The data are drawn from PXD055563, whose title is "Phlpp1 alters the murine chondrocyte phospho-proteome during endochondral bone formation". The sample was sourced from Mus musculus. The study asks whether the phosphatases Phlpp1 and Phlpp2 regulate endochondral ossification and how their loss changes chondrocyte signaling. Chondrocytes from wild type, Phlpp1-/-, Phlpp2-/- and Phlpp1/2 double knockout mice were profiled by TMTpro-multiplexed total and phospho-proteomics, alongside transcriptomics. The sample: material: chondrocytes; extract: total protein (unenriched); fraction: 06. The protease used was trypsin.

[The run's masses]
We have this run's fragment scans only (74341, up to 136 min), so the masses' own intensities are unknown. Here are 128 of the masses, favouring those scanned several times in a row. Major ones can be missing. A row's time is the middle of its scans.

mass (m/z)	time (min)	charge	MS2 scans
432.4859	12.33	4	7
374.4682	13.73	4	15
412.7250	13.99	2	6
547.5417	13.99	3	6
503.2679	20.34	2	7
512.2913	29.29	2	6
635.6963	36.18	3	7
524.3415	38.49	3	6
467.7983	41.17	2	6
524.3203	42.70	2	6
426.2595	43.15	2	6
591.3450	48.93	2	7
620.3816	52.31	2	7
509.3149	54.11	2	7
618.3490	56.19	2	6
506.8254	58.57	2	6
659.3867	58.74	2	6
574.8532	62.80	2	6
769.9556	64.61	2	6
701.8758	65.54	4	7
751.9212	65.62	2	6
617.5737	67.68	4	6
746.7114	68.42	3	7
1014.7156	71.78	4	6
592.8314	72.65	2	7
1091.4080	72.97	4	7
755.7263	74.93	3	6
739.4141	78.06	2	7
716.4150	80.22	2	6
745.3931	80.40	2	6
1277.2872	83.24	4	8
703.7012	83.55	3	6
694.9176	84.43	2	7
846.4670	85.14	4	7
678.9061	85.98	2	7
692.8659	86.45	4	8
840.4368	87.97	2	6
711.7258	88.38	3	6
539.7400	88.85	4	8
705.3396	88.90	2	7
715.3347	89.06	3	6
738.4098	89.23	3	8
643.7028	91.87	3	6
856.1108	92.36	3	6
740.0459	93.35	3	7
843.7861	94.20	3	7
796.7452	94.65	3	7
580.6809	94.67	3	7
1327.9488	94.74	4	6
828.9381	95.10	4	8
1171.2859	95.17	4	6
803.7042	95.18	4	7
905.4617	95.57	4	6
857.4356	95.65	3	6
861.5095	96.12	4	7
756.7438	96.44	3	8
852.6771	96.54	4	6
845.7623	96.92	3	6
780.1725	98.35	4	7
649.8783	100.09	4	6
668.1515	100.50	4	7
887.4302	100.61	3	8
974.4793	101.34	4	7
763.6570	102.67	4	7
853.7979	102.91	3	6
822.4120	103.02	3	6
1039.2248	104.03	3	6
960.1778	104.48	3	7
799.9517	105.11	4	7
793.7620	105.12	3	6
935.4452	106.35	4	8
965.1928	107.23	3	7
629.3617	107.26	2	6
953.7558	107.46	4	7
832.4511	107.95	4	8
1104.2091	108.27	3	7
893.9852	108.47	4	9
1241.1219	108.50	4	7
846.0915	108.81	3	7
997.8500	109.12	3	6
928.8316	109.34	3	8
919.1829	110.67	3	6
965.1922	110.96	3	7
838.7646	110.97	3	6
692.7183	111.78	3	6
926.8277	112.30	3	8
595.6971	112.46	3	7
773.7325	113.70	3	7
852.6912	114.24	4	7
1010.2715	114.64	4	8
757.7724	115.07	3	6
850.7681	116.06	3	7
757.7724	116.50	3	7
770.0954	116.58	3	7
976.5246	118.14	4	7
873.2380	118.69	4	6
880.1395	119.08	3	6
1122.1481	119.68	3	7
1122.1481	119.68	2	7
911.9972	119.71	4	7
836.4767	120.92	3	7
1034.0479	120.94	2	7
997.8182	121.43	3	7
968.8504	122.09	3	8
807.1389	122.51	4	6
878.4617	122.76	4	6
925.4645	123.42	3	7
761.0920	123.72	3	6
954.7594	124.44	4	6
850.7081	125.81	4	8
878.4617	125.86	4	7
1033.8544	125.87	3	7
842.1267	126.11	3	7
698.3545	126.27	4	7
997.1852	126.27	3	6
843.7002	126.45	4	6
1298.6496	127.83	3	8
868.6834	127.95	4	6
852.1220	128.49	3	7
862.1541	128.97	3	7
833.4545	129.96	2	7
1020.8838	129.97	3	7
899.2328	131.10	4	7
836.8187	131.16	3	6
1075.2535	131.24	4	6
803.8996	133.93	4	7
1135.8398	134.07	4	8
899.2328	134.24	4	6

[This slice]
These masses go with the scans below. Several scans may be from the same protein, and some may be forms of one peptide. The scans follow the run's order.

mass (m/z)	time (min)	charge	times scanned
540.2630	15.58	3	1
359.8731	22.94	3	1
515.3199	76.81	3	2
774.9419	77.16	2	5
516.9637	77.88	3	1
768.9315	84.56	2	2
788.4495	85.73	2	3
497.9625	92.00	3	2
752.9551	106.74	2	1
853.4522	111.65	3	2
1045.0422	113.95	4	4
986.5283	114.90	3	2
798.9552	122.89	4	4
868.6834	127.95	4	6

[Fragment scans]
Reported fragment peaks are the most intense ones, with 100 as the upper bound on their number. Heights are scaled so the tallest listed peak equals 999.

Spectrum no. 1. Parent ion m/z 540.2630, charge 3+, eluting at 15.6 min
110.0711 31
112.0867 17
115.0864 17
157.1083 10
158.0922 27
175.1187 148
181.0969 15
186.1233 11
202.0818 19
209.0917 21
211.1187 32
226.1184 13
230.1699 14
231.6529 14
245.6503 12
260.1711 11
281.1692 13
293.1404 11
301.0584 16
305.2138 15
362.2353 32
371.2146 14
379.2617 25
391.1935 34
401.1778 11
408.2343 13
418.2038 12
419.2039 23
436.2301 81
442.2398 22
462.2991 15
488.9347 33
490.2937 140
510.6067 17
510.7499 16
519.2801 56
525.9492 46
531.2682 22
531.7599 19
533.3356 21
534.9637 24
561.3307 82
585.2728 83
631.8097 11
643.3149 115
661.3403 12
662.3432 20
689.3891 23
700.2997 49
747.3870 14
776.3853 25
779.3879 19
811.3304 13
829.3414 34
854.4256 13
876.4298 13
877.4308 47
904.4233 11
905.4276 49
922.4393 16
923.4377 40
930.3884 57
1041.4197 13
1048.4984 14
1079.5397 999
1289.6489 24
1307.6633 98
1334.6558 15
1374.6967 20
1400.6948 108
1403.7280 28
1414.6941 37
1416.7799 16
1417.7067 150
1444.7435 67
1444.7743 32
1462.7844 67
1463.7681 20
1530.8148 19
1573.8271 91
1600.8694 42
Peptide call: (+304.21)-GQAQTEDGHTDR (confidence 0.99)
From: Nuclear prelamin A recognition factor (Narf, Q9CYQ7)
Marked peaks: imm(H) at 110.0711 | imm(R-NH3) at 112.0867 | y1-H2O+ at 157.1083 | y1-NH3+ at 158.0922 | y1+ at 175.1187 | y5++ at 293.1404 | tag ion at 305.2138 | b1+ at 362.2353 | y3+ at 391.1935 | a2+ at 462.2991 | b2+ at 490.2937 | a3+ at 533.3356 | b3+ at 561.3307 | y5+ at 585.2728 | b4+ at 689.3891 | y6+ at 700.2997 | y7-H2O+ at 811.3304 | y7+ at 829.3414 | y8+ at 930.3884 | y9-NH3+ at 1041.4197

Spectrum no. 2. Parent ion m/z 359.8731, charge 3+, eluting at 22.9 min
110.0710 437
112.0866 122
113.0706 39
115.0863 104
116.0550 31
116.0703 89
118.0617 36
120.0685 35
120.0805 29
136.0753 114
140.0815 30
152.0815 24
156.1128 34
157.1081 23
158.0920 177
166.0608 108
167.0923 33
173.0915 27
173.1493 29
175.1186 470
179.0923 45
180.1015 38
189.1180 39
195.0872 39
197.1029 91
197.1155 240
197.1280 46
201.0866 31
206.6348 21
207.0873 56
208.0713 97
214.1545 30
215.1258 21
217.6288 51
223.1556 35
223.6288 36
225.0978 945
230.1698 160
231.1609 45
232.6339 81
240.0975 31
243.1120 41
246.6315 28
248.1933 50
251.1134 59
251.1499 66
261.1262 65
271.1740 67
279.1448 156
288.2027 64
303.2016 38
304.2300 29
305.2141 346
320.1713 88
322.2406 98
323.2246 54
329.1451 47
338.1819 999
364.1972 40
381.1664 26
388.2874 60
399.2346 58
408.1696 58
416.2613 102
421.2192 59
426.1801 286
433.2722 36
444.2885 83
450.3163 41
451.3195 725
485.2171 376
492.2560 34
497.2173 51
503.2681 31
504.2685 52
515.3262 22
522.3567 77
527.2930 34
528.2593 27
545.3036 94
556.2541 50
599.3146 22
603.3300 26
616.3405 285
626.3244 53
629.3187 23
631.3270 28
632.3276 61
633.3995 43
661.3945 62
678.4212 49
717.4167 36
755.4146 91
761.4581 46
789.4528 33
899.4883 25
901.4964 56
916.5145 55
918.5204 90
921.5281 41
Peptide call: SHIM(+15.99)AAK(+304.21) (confidence 0.95)
From: T-complex protein 1 subunit epsilon (Cct5, P80316)
Marked peaks: imm(H) at 110.0710 | a2+ at 197.1029 | b2-H2O+ at 207.0873 | b2+ at 225.0978 | b4++ at 243.1120 | tag ion at 305.2141 | b3-H2O+ at 320.1713 | b3+ at 338.1819 | b4-CH4SO+ at 421.2192 | y1+ at 451.3195 | b4+ at 485.2171 | b5-CH4SO+ at 492.2560 | y2+ at 522.3567 | a5+ at 528.2593 | b5+ at 556.2541

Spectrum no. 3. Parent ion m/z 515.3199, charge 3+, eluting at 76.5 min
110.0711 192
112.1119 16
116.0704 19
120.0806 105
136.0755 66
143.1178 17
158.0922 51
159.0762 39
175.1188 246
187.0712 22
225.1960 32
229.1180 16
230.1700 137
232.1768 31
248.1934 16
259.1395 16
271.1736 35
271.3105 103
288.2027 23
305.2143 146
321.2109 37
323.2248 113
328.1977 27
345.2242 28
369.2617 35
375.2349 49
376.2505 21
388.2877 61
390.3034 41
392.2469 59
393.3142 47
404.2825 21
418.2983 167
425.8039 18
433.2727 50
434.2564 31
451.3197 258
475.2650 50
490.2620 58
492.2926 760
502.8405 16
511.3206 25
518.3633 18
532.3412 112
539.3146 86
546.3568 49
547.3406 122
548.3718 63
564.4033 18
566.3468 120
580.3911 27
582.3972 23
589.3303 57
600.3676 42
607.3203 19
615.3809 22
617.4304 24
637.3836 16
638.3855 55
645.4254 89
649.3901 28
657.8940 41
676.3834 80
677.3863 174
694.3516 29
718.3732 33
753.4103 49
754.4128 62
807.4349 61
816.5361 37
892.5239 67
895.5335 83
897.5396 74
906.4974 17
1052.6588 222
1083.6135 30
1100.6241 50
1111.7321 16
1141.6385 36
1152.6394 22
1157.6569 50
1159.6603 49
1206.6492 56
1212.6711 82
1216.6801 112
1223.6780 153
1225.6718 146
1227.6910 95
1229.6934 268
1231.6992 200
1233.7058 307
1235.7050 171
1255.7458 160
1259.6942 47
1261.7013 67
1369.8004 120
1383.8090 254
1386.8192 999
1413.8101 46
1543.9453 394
Peptide call: (+304.21)-K(+304.21)LSDFGIR (confidence 0.99)
From: SUMO-activating enzyme subunit 2 (Uba2, Q9Z1F9)
Marked peaks: imm(F) at 120.0806 | y1-NH3+ at 158.0922 | y1+ at 175.1188 | y2-NH3+ at 271.1736 | y2+ at 288.2027 | tag ion at 305.2143 | y3-NH3+ at 328.1977 | y3+ at 345.2242 | b1++ at 369.2617 | b2++ at 425.8039 | y4-NH3+ at 475.2650 | y4+ at 492.2926 | b5++ at 600.3676 | y5+ at 607.3203 | y6+ at 694.3516 | y7+ at 807.4349 | b4+ at 1052.6588 | precursor+ at 1543.9453

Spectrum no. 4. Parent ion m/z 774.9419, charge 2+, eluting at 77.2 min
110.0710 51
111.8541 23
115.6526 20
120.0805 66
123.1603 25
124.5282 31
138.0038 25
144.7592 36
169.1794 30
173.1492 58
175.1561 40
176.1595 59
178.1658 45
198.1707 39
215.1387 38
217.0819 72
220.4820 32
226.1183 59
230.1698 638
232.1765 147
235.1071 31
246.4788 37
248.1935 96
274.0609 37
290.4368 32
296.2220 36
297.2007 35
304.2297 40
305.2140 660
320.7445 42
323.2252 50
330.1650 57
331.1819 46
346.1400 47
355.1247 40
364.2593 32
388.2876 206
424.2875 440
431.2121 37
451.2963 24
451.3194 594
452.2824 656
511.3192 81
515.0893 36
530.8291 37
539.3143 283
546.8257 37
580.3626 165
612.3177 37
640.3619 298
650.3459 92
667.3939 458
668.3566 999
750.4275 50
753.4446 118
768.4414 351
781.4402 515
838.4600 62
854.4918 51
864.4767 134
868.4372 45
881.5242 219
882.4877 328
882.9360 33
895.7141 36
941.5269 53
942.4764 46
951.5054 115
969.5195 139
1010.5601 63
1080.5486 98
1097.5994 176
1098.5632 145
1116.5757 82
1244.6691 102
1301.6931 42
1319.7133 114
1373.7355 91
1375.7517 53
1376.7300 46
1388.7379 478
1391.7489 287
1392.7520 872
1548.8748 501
Peptide call: (+304.21)-FSELTSEK(+304.21) (confidence 0.99)
From: T-complex protein 1 subunit epsilon (Cct5, P80316)
Marked peaks: imm(F) at 120.0805 | internal-LT at 215.1387 | internal-SE at 217.0819 | tag ion at 305.2140 | internal-SEL at 330.1650 | a1+ at 424.2875 | internal-SELT at 431.2121 | y1+ at 451.3194 | b1+ at 452.2824 | a2+ at 511.3192 | b2+ at 539.3143 | y2+ at 580.3626 | a3+ at 640.3619 | b3-H2O+ at 650.3459 | y3+ at 667.3939 | b3+ at 668.3566 | y4-H2O+ at 750.4275 | a4+ at 753.4446 | y4+ at 768.4414 | b4+ at 781.4402 | a5+ at 854.4918 | b5-H2O+ at 864.4767 | y5+ at 881.5242 | b5+ at 882.4877 | a6+ at 941.5269 | b6-H2O+ at 951.5054 | b6+ at 969.5195 | y6+ at 1010.5601 | b7-H2O+ at 1080.5486 | y7+ at 1097.5994 | b7+ at 1098.5632 | precursor+ at 1548.8748

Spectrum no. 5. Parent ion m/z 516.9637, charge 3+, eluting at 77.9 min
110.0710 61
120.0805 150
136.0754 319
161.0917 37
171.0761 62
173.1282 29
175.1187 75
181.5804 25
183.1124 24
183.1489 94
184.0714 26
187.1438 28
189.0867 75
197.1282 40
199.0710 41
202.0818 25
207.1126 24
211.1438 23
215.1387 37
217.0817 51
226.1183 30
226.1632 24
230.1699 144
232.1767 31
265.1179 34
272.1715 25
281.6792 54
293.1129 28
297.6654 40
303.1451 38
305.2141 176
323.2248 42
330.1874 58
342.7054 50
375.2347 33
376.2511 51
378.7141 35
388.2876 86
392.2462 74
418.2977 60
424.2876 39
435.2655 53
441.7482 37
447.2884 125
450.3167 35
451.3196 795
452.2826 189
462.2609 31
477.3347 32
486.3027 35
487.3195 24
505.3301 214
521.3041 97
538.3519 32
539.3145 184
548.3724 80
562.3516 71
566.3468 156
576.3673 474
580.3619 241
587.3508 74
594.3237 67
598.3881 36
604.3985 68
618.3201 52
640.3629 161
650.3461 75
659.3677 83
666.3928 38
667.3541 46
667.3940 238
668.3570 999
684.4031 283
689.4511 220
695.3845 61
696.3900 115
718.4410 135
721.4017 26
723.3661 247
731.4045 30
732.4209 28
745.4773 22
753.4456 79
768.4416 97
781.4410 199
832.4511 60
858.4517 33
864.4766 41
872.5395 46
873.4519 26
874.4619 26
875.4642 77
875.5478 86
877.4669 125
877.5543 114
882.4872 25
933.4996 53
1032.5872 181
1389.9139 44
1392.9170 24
Same neutral mass as scan 4, in a different charge state. Shared peaks include scan 4's b2+, b3+, b4+, b5+, y1+, y2+, y3+ and y4+.
Peptide call: (+304.21)-FSELTSEK(+304.21) (confidence 0.99)
From: T-complex protein 1 subunit epsilon (Cct5, P80316)
Marked peaks: imm(F) at 120.0805 | y1++ at 226.1632 | y2-H2O++ at 281.6792 | tag ion at 305.2141 | a1+ at 424.2876 | y1+ at 451.3196 | b1+ at 452.2826 | b2-H2O+ at 521.3041 | b2+ at 539.3145 | y2-H2O+ at 562.3516 | y2+ at 580.3619 | a3+ at 640.3629 | b3-H2O+ at 650.3461 | y3+ at 667.3940 | b3+ at 668.3570 | a4+ at 753.4456 | y4+ at 768.4416 | b4+ at 781.4410 | b5-H2O+ at 864.4766 | b5+ at 882.4872

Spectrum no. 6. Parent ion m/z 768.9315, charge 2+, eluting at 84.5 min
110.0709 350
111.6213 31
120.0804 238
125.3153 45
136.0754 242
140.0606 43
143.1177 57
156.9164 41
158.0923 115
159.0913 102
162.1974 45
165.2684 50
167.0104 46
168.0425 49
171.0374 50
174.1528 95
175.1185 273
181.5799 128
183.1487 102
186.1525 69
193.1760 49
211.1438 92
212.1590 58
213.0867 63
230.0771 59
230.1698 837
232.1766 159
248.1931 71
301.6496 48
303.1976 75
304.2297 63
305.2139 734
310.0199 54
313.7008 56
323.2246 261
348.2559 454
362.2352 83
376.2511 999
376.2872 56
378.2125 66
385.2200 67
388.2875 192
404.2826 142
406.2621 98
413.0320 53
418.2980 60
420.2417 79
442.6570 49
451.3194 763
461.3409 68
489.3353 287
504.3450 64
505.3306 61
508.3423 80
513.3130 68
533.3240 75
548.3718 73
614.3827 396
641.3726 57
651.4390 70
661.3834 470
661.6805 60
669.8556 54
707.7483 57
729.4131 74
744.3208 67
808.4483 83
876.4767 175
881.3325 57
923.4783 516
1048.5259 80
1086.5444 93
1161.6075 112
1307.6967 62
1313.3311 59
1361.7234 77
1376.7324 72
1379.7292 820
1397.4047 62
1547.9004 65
Peptide call: (+304.21)-ALGDFDYK(+304.21) (confidence 0.99)
From: Protein phosphatase 1A (Ppm1a, P49443)
Marked peaks: imm(F) at 120.0804 | imm(Y) at 136.0754 | tag ion at 305.2139 | a1+ at 348.2559 | b1+ at 376.2511 | y1+ at 451.3194 | a2+ at 461.3409 | b2+ at 489.3353 | y2+ at 614.3827 | b4+ at 661.3834 | y3+ at 729.4131 | b5+ at 808.4483 | y4+ at 876.4767 | b6+ at 923.4783 | y6+ at 1048.5259 | b7+ at 1086.5444 | y7+ at 1161.6075

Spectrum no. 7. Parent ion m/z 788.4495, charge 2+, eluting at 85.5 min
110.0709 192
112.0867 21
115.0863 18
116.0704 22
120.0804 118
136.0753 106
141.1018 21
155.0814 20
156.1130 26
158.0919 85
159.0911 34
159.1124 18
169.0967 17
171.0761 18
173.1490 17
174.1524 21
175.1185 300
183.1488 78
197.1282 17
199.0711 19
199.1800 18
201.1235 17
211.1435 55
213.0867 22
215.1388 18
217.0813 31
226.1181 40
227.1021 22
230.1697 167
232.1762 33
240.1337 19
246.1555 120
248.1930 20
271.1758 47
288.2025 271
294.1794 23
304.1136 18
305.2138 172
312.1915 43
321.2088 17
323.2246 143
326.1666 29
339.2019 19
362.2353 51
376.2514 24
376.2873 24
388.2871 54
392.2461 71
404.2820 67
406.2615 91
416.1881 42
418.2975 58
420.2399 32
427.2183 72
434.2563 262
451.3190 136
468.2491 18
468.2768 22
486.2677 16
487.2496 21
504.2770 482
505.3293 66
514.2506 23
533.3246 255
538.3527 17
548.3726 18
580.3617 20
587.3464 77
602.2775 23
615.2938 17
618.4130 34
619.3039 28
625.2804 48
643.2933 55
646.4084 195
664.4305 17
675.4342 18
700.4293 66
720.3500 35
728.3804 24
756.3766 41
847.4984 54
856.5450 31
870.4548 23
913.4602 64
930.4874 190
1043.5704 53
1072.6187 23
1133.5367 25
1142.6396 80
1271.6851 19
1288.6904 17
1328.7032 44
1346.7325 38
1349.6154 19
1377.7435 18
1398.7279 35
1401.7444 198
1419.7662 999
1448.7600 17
Peptide call: (+304.21)-EVIPITDSELR (confidence 0.99)
From: Serine/threonine-protein phosphatase 4 regulatory subunit 3B (Ppp4r3b, Q922R5)
Marked peaks: imm(R-NH3) at 112.0867 | y1-NH3+ at 158.0919 | y1+ at 175.1185 | y2-NH3+ at 271.1758 | y2+ at 288.2025 | internal-PIT-H2O at 294.1794 | internal-TDS at 304.1136 | tag ion at 305.2138 | internal-PIT at 312.1915 | a1+ at 406.2615 | internal-PITD at 427.2183 | b1+ at 434.2563 | y4-H2O+ at 486.2677 | y4-NH3+ at 487.2496 | y4+ at 504.2770 | a2+ at 505.3293 | internal-PITDS at 514.2506 | b2+ at 533.3246 | y5-NH3+ at 602.2775 | a3+ at 618.4130 | y5+ at 619.3039 | internal-PITDSE at 643.2933 | b3+ at 646.4084 | y6+ at 720.3500 | b5+ at 856.5450 | y8-NH3+ at 913.4602 | y8+ at 930.4874 | y9+ at 1043.5704 | b7+ at 1072.6187 | y10+ at 1142.6396 | b9+ at 1288.6904

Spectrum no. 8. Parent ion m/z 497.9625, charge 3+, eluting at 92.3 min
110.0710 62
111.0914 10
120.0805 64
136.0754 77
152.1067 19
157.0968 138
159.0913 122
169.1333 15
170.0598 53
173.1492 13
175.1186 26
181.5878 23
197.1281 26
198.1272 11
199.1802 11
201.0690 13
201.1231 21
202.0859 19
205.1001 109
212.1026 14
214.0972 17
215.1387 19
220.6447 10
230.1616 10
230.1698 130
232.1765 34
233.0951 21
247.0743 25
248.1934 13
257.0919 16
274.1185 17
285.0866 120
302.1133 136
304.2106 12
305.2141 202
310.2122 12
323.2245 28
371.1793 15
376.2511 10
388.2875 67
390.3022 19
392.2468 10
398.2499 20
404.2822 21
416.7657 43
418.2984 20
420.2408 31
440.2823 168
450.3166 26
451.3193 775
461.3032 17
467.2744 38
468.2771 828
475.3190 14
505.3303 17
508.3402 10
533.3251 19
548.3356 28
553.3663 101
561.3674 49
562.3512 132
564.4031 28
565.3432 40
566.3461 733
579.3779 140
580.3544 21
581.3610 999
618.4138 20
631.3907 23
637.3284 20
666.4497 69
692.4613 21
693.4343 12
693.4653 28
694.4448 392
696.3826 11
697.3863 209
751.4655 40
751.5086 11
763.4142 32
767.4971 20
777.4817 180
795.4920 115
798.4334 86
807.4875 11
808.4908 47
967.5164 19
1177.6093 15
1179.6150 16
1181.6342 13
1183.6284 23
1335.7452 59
Peptide call: (+304.21)-YLLTMDK(+304.21) (confidence 0.99)
From: SUMO-activating enzyme subunit 2 (Uba2, Q9Z1F9)
Marked peaks: imm(Y) at 136.0754 | internal-LT-H2O at 197.1281 | internal-TM-CO at 205.1001 | internal-LT at 215.1387 | internal-TM at 233.0951 | internal-MD at 247.0743 | tag ion at 305.2141 | a1+ at 440.2823 | y1+ at 451.3193 | b1+ at 468.2771 | y2-H2O+ at 548.3356 | a2+ at 553.3663 | y2+ at 566.3461 | b2+ at 581.3610 | a3+ at 666.4497 | b3+ at 694.4448 | y3+ at 697.3863 | a4+ at 767.4971 | b4-H2O+ at 777.4817 | b4+ at 795.4920 | y4+ at 798.4334

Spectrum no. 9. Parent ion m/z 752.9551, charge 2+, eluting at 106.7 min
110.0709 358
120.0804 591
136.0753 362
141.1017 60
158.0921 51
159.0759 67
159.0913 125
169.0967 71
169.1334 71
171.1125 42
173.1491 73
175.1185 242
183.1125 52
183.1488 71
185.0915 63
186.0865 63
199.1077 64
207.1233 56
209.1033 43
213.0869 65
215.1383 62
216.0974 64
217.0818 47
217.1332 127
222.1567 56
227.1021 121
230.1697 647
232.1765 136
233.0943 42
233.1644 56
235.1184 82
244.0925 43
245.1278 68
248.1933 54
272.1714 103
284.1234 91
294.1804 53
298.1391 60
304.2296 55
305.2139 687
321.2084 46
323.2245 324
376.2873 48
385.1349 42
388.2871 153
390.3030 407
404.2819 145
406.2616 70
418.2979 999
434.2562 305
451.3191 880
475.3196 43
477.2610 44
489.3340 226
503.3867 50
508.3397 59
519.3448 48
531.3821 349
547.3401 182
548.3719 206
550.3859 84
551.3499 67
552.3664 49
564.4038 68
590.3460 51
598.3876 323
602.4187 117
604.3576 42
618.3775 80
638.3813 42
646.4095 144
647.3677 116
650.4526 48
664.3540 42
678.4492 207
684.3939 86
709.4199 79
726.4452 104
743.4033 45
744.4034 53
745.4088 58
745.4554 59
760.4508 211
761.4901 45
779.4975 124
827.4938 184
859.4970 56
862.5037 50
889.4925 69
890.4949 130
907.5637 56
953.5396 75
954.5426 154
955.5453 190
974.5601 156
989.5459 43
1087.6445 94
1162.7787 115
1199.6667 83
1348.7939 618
Peptide call: (+304.21)-ELVNFFK(+304.21) (confidence 0.98)
From: Serine/threonine-protein phosphatase 4 regulatory subunit 3B (Ppp4r3b, Q922R5)
Marked peaks: imm(F) at 120.0804 | tag ion at 305.2139 | a1+ at 406.2616 | b1+ at 434.2562 | y1+ at 451.3191 | a2+ at 519.3448 | b2+ at 547.3401 | y2+ at 598.3876 | b3+ at 646.4095 | y3+ at 745.4554 | b4+ at 760.4508 | y4+ at 859.4970 | b5-NH3+ at 890.4949

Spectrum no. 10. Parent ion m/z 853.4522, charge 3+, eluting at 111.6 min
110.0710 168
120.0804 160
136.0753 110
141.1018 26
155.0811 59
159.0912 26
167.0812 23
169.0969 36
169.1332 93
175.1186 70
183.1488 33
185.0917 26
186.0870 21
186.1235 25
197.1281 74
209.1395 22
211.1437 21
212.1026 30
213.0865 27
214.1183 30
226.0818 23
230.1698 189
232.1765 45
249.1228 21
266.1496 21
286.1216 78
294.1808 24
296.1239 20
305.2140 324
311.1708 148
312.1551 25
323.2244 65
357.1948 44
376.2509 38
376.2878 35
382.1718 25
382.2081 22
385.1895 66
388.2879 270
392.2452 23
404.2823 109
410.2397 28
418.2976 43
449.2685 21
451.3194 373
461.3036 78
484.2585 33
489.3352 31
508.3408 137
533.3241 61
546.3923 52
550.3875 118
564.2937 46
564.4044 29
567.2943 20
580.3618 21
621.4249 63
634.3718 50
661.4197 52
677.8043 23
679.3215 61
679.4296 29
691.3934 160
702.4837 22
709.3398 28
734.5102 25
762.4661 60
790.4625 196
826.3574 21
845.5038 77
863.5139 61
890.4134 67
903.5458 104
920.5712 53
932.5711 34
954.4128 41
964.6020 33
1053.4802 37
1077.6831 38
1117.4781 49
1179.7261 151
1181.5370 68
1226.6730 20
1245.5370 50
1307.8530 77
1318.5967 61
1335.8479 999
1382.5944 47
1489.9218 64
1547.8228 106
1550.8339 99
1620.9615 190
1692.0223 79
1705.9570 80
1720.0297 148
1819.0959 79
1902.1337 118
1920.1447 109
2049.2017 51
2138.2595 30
Peptide call: (+304.21)-GSN(+0.98)DM(+15.99)QYQHVIETLIGK(+304.21) (confidence 0.98)
From: T-complex protein 1 subunit epsilon (Cct5, P80316)
Marked peaks: imm(H) at 110.0710 | imm(Y) at 136.0753 | tag ion at 305.2140 | b2+ at 449.2685 | y1+ at 451.3194 | y2+ at 508.3408 | b3+ at 564.2937 | y8-NH3++ at 580.3618 | y3+ at 621.4249 | b4+ at 679.3215 | y4+ at 734.5102 | b5+ at 826.3574 | b6-CH4SO+ at 890.4134 | b6+ at 954.4128 | y6+ at 964.6020 | b7-CH4SO+ at 1053.4802 | y7+ at 1077.6831 | b7+ at 1117.4781 | b8-CH4SO+ at 1181.5370 | b8+ at 1245.5370 | b9-CH4SO+ at 1318.5967 | b9+ at 1382.5944

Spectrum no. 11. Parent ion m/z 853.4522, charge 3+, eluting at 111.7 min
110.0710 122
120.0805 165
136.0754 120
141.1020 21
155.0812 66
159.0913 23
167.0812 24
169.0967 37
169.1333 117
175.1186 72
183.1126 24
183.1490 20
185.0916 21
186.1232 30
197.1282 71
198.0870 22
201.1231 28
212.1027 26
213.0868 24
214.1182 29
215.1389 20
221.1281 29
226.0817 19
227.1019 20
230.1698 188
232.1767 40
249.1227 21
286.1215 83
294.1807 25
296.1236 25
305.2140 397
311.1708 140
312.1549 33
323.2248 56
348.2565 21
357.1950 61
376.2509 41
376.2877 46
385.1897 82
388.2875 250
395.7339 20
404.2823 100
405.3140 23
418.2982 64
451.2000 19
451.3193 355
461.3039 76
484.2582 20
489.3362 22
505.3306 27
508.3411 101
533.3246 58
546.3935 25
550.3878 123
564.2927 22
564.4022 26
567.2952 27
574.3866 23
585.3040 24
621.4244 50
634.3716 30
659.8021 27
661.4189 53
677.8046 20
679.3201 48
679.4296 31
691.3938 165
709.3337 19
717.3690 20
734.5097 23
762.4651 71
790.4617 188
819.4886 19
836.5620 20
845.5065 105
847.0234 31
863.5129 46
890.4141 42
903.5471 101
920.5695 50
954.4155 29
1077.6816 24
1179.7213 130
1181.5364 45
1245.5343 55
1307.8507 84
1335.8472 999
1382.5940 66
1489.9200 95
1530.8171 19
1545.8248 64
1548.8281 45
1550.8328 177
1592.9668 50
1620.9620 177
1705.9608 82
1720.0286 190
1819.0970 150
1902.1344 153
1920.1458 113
The same precursor as scan 10 and at about the same time. Shared peaks include that scan's b6+, b8+, b9+, y1+, y2+, y3+, y4+ and y7+.
Peptide call: (+304.21)-GSN(+0.98)DM(+15.99)QYQHVIETLIGK(+304.21) (confidence 0.85)
From: T-complex protein 1 subunit epsilon (Cct5, P80316)
Marked peaks: imm(H) at 110.0710 | imm(Y) at 136.0754 | tag ion at 305.2140 | y1+ at 451.3193 | y2+ at 508.3411 | b3+ at 564.2927 | y3+ at 621.4244 | b4+ at 679.3201 | y4+ at 734.5097 | b6-CH4SO+ at 890.4141 | b6+ at 954.4155 | y7+ at 1077.6816 | b8-CH4SO+ at 1181.5364 | b8+ at 1245.5343 | b9+ at 1382.5940

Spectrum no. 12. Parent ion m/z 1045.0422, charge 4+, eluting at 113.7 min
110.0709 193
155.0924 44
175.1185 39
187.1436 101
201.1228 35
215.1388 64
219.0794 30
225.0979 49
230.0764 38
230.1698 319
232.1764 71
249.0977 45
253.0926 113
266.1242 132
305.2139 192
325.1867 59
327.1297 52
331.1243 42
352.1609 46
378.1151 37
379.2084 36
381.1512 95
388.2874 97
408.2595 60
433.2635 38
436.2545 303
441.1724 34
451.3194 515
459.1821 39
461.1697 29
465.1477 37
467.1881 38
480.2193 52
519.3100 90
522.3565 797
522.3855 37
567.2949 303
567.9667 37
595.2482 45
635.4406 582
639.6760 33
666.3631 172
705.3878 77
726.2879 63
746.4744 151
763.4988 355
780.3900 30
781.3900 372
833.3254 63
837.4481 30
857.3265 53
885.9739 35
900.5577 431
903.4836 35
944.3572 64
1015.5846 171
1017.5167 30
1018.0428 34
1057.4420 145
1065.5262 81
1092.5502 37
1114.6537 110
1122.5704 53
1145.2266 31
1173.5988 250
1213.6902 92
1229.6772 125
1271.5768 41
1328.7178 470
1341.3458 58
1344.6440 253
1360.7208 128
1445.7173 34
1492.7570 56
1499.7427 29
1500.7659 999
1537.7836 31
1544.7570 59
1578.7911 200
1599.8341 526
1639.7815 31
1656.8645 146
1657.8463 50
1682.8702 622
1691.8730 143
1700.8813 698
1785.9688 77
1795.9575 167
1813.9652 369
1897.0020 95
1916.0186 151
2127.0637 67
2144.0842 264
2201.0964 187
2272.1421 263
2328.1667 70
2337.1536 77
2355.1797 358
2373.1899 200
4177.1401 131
Peptide call: (+304.21)-MMVDK(+304.21)DGDVTITNDGATILSMMDVDHQIAK(+304.21) (confidence 0.99)
From: T-complex protein 1 subunit epsilon (Cct5, P80316)
Marked peaks: imm(H) at 110.0709 | internal-TI-CO at 187.1436 | internal-VT at 201.1228 | internal-TI at 215.1388 | internal-SM at 219.0794 | internal-DH-CO at 225.0979 | internal-ND at 230.0764 | internal-DH at 253.0926 | internal-HQ at 266.1242 | tag ion at 305.2139 | internal-TND at 331.1243 | internal-VDH at 352.1609 | internal-MMD at 378.1151 | internal-HQI at 379.2084 | internal-DHQ at 381.1512 | a1+ at 408.2595 | b1+ at 436.2545 | y1+ at 451.3194 | internal-MDVD at 461.1697 | internal-SMMD at 465.1477 | internal-DVDH at 467.1881 | internal-VDHQ at 480.2193 | y2+ at 522.3565 | b2+ at 567.2949 | y3+ at 635.4406 | b3+ at 666.3631 | y4-NH3+ at 746.4744 | y4+ at 763.4988 | b4+ at 781.3900 | y5+ at 900.5577 | y6+ at 1015.5846 | b15-NH3++ at 1092.5502 | y7+ at 1114.6537 | y19-H2O++ at 1173.5988 | b5+ at 1213.6902 | y8+ at 1229.6772 | b6+ at 1328.7178 | y9+ at 1360.7208 | b8+ at 1500.7659 | y11+ at 1578.7911 | b9+ at 1599.8341 | b10-H2O+ at 1682.8702 | y12+ at 1691.8730 | b10+ at 1700.8813 | a11+ at 1785.9688 | b11-H2O+ at 1795.9575 | b11+ at 1813.9652 | b12-H2O+ at 1897.0020 | b14-NH3+ at 2127.0637 | b14+ at 2144.0842 | b15+ at 2201.0964 | b16+ at 2272.1421 | b17-H2O+ at 2355.1797 | b17+ at 2373.1899 | precursor+ at 4177.1401

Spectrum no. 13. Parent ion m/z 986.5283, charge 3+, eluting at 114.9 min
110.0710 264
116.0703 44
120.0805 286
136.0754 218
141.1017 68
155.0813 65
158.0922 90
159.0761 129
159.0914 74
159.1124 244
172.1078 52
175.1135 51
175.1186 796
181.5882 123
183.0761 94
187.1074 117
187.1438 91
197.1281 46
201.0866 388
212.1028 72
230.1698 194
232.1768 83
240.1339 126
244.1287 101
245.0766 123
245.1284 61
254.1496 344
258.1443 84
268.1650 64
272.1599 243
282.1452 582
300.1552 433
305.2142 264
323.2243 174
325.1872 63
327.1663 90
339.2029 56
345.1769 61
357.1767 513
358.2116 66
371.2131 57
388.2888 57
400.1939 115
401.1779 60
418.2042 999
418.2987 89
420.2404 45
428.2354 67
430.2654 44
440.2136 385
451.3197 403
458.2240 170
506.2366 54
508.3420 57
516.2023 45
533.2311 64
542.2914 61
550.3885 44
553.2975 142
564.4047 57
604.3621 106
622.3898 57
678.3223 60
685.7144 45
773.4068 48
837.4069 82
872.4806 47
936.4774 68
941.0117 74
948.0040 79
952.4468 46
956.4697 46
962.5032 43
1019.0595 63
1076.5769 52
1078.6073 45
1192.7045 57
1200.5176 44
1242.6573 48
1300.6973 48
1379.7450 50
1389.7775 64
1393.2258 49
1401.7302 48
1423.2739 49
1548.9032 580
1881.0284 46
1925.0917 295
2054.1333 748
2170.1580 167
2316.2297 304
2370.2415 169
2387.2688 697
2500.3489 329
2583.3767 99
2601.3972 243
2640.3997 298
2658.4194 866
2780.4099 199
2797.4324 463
Peptide call: (+42.01)-ASVGTLAFDEYGRPFLIIK(+304.21)DQDR (confidence 0.99)
From: T-complex protein 1 subunit epsilon (Cct5, P80316)
Marked peaks: imm(F) at 120.0805 | imm(Y) at 136.0754 | y1-NH3+ at 158.0922 | internal-GT at 159.0761 | internal-SV-CO at 159.1124 | y1+ at 175.1186 | b2-H2O+ at 183.0761 | internal-SV at 187.1074 | b2+ at 201.0866 | internal-VGT-H2O at 240.1339 | internal-SVG at 244.1287 | internal-DE at 245.0766 | internal-PF at 245.1284 | internal-VGT at 258.1443 | a3+ at 272.1599 | b3-H2O+ at 282.1452 | b3+ at 300.1552 | tag ion at 305.2142 | internal-SVGT at 345.1769 | b4+ at 357.1767 | internal-PFL at 358.2116 | y3-H2O+ at 400.1939 | y3-NH3+ at 401.1779 | y3+ at 418.2042 | b5-H2O+ at 440.2136 | b5+ at 458.2240 | internal-EYGR at 506.2366 | y4-NH3+ at 516.2023 | y4+ at 533.2311 | b6-H2O+ at 553.2975 | y14-NH3++ at 1019.0595 | y15-NH3++ at 1076.5769 | y6+ at 1078.6073 | y10+ at 1548.9032 | y13+ at 1925.0917 | y14+ at 2054.1333 | y16+ at 2316.2297 | y17-NH3+ at 2370.2415 | y17+ at 2387.2688 | y18+ at 2500.3489 | y19-H2O+ at 2583.3767 | y19+ at 2601.3972 | y20-H2O+ at 2640.3997 | y20+ at 2658.4194

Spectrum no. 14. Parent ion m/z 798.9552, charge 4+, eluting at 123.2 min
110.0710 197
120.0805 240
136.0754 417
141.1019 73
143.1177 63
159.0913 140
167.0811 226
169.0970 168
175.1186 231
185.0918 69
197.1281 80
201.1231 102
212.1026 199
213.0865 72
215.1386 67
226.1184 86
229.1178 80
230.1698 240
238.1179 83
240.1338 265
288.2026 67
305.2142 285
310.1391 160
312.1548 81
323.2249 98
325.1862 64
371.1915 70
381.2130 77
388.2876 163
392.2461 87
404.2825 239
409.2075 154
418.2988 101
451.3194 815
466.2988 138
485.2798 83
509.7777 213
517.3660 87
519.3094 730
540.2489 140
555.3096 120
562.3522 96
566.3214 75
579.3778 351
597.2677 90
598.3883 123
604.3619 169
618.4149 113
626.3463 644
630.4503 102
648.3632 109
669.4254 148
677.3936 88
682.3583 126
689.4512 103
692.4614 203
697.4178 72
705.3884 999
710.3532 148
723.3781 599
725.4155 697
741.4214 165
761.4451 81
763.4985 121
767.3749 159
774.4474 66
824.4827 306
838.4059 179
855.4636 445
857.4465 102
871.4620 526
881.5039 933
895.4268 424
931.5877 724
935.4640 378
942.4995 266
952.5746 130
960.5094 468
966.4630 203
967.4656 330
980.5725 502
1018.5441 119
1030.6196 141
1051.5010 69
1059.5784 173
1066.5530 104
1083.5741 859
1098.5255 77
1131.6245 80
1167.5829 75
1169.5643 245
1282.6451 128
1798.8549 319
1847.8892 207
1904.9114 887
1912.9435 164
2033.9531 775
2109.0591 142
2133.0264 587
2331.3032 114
Peptide call: (+304.21)-SYAVVGVPPDVMGIGPAYAIPAALQK(+304.21) (confidence 0.90)
From: 3-ketoacyl-CoA thiolase A, peroxisomal (Acaa1a, Q921H8) (or a close relative)
Marked peaks: imm(Y) at 136.0754 | internal-GPA at 226.1184 | internal-PAA at 240.1338 | tag ion at 305.2142 | internal-PPD at 310.1391 | internal-PDV at 312.1548 | internal-GIGP at 325.1862 | b1+ at 392.2461 | internal-VPPD at 409.2075 | y1+ at 451.3194 | y6++ at 466.2988 | internal-PPDVM at 540.2489 | b2+ at 555.3096 | y2-NH3+ at 562.3522 | y2+ at 579.3778 | internal-PPDVMG at 597.2677 | b3+ at 626.3463 | y3+ at 692.4614 | a4+ at 697.4178 | b4+ at 725.4155 | y4+ at 763.4985 | b5+ at 824.4827 | b6+ at 881.5039 | y6+ at 931.5877 | a7+ at 952.5746 | b7+ at 980.5725

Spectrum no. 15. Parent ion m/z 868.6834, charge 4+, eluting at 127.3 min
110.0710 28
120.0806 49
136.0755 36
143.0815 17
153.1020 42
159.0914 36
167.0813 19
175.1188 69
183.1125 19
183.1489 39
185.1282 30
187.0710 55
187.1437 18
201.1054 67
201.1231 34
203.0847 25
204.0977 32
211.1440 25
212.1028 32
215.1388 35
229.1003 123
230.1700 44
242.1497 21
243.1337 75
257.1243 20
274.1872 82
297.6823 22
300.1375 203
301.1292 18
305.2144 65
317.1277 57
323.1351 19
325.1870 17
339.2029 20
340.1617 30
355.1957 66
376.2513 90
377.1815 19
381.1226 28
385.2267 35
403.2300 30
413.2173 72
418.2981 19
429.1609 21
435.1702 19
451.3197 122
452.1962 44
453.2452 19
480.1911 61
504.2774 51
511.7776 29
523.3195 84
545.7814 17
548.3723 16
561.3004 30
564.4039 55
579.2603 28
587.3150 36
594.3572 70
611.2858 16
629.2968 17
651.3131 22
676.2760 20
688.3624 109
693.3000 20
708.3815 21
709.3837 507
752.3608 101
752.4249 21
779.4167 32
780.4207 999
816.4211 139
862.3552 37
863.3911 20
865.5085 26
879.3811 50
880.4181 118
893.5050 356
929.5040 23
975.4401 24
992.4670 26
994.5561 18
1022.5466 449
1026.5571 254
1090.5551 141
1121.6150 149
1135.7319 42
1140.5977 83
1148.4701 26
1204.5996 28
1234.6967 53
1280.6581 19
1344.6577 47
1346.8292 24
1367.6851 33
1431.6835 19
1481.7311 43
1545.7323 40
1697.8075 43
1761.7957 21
Peptide call: (+304.21)-AFADALEVIPMALSENSGM(+15.99)NPIQTM(+15.99)TEVR (confidence 0.75) / (+304.21)-AFADALEVIPM(+15.99)ALSENSGMNPIQTM(+15.99)TEVR (confidence 0.25)
The doubt is over which residue is modified.
From: T-complex protein 1 subunit epsilon (Cct5, P80316)
Marked peaks (top candidate): imm(F) at 120.0806 | y1+ at 175.1188 | internal-LS-H2O at 183.1125 | internal-IP-CO at 183.1489 | internal-AL at 185.1282 | internal-AD at 187.0710 | internal-PM-CO at 201.1054 | internal-LS at 201.1231 | internal-MA at 203.0847 | internal-IP at 211.1440 | internal-NP at 212.1028 | internal-LE-CO at 215.1388 | internal-PM at 229.1003 | internal-IQ at 242.1497 | internal-LE at 243.1337 | y2+ at 274.1872 | internal-PMA at 300.1375 | tag ion at 305.2144 | internal-NPI at 325.1870 | internal-PIQ at 339.2029 | b1+ at 376.2513 | y3+ at 403.2300 | internal-NPIQ at 453.2452 | y4+ at 504.2774 | b2+ at 523.3195 | y9++ at 545.7814 | y5-CH4SO+ at 587.3150 | b3+ at 594.3572 | internal-PMALSE at 629.2968 | y5+ at 651.3131 | y6-CH4SO+ at 688.3624 | b4+ at 709.3837 | y6+ at 752.3608 | a5+ at 752.4249 | b5+ at 780.4207 | y7-CH4SO+ at 816.4211 | y7-NH3+ at 863.3911 | a6+ at 865.5085 | y7+ at 880.4181 | b6+ at 893.5050 | y8-CH4SO+ at 929.5040 | a7+ at 994.5561 | b7+ at 1022.5466 | y9-CH4SO+ at 1026.5571 | y9+ at 1090.5551 | b8+ at 1121.6150 | y10-CH4SO+ at 1140.5977 | y10+ at 1204.5996 | b9+ at 1234.6967 | y12-CH4SO+ at 1344.6577 | y13-CH4SO+ at 1431.6835 | y14-CH4SO+ at 1545.7323 | y16-CH4SO+ at 1761.7957

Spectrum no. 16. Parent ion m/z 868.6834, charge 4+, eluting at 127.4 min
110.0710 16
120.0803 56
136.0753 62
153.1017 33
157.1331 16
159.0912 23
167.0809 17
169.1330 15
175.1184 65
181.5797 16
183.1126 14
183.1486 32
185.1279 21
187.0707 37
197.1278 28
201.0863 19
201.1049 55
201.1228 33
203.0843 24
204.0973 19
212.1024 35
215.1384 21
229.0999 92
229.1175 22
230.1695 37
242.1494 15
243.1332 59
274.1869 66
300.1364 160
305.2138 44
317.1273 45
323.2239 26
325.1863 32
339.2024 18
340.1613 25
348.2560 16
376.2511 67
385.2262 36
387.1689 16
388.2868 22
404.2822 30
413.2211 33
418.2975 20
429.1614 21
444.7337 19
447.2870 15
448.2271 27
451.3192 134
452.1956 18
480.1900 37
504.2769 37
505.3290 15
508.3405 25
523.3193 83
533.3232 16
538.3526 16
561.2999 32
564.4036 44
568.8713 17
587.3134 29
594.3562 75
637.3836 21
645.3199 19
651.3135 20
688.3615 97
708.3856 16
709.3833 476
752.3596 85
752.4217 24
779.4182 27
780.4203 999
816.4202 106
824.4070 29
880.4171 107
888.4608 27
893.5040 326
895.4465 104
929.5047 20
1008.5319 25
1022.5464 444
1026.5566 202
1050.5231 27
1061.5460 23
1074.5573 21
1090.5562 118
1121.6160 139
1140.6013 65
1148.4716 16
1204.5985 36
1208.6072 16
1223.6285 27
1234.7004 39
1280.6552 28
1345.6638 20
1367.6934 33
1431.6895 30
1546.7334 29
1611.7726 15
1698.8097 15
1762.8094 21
Peptide call: (+304.21)-AFADALEVIPMALSENSGM(+15.99)NPIQTM(+15.99)TEVR (confidence 0.75) / (+304.21)-AFADALEVIPM(+15.99)ALSENSGMNPIQTM(+15.99)TEVR (confidence 0.20)
The doubt is over which residue is modified.
From: T-complex protein 1 subunit epsilon (Cct5, P80316)
Marked peaks (top candidate): imm(F) at 120.0803 | internal-AL-CO at 157.1331 | y1+ at 175.1184 | internal-LS-H2O at 183.1126 | internal-AL at 185.1279 | internal-AD at 187.0707 | internal-PM-CO at 201.1049 | internal-LS at 201.1228 | internal-MA at 203.0843 | internal-NP at 212.1024 | internal-LE-CO at 215.1384 | internal-PM at 229.0999 | internal-EV at 229.1175 | internal-IQ at 242.1494 | internal-LE at 243.1332 | y2+ at 274.1869 | internal-PMA at 300.1364 | tag ion at 305.2138 | internal-NPI at 325.1863 | internal-PIQ at 339.2024 | a1+ at 348.2560 | b1+ at 376.2511 | internal-IPMA at 413.2211 | y4+ at 504.2769 | b2+ at 523.3193 | y5-CH4SO+ at 587.3134 | b3+ at 594.3562 | y5+ at 651.3135 | y6-CH4SO+ at 688.3615 | b4+ at 709.3833 | y6+ at 752.3596 | a5+ at 752.4217 | b5+ at 780.4203 | y7-CH4SO+ at 816.4202 | y7+ at 880.4171 | b6+ at 893.5040 | y8-CH4SO+ at 929.5047 | b7+ at 1022.5464 | y9-CH4SO+ at 1026.5566 | y9+ at 1090.5562 | b8+ at 1121.6160 | y10-CH4SO+ at 1140.6013 | y10+ at 1204.5985 | b9+ at 1234.7004 | y13-CH4SO+ at 1431.6895

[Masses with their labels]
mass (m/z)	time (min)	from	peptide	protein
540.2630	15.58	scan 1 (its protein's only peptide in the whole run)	(+304.21)-GQAQTEDGHTDR	Narf (rests on one peptide)
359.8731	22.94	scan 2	SHIM(+15.99)AAK(+304.21)	Cct5
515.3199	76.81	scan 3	(+304.21)-K(+304.21)LSDFGIR	Uba2
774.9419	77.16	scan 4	(+304.21)-FSELTSEK(+304.21)	Cct5
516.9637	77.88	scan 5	(+304.21)-FSELTSEK(+304.21)	Cct5
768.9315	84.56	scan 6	(+304.21)-ALGDFDYK(+304.21)	Ppm1a
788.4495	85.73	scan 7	(+304.21)-EVIPITDSELR	Ppp4r3b
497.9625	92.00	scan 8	(+304.21)-YLLTMDK(+304.21)	Uba2
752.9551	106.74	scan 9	(+304.21)-ELVNFFK(+304.21)	Ppp4r3b
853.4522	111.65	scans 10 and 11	(+304.21)-GSN(+0.98)DM(+15.99)QYQHVIETLIGK(+304.21)	Cct5
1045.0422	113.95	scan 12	(+304.21)-MMVDK(+304.21)DGDVTITNDGATILSMMDVDHQIAK(+304.21)	Cct5
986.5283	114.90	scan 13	(+42.01)-ASVGTLAFDEYGRPFLIIK(+304.21)DQDR	Cct5
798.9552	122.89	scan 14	(+304.21)-SYAVVGVPPDVMGIGPAYAIPAALQK(+304.21)	Acaa1a (or a close relative)
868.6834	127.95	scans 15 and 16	(+304.21)-AFADALEVIPMALSENSGM(+15.99)NPIQTM(+15.99)TEVR (site uncertain)	Cct5

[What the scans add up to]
- Scans 2, 4, 5, 10, 11, 12, 13, 15 and 16: 6 peptides of T-complex protein 1 subunit epsilon (Cct5, P80316). These scans cover residues 2-24, 36-42, 60-89, 345-352, 450-478 and 497-513 of its 541 residues.
- Scans 3 and 8: 2 peptides of SUMO-activating enzyme subunit 2 (Uba2, Q9Z1F9). These scans cover residues 265-271 and 503-510 of its 638 residues.
- Scans 7 and 9: 2 peptides of Serine/threonine-protein phosphatase 4 regulatory subunit 3B (Ppp4r3b, Q922R5). These scans cover residues 250-260 and 332-338 of its 820 residues.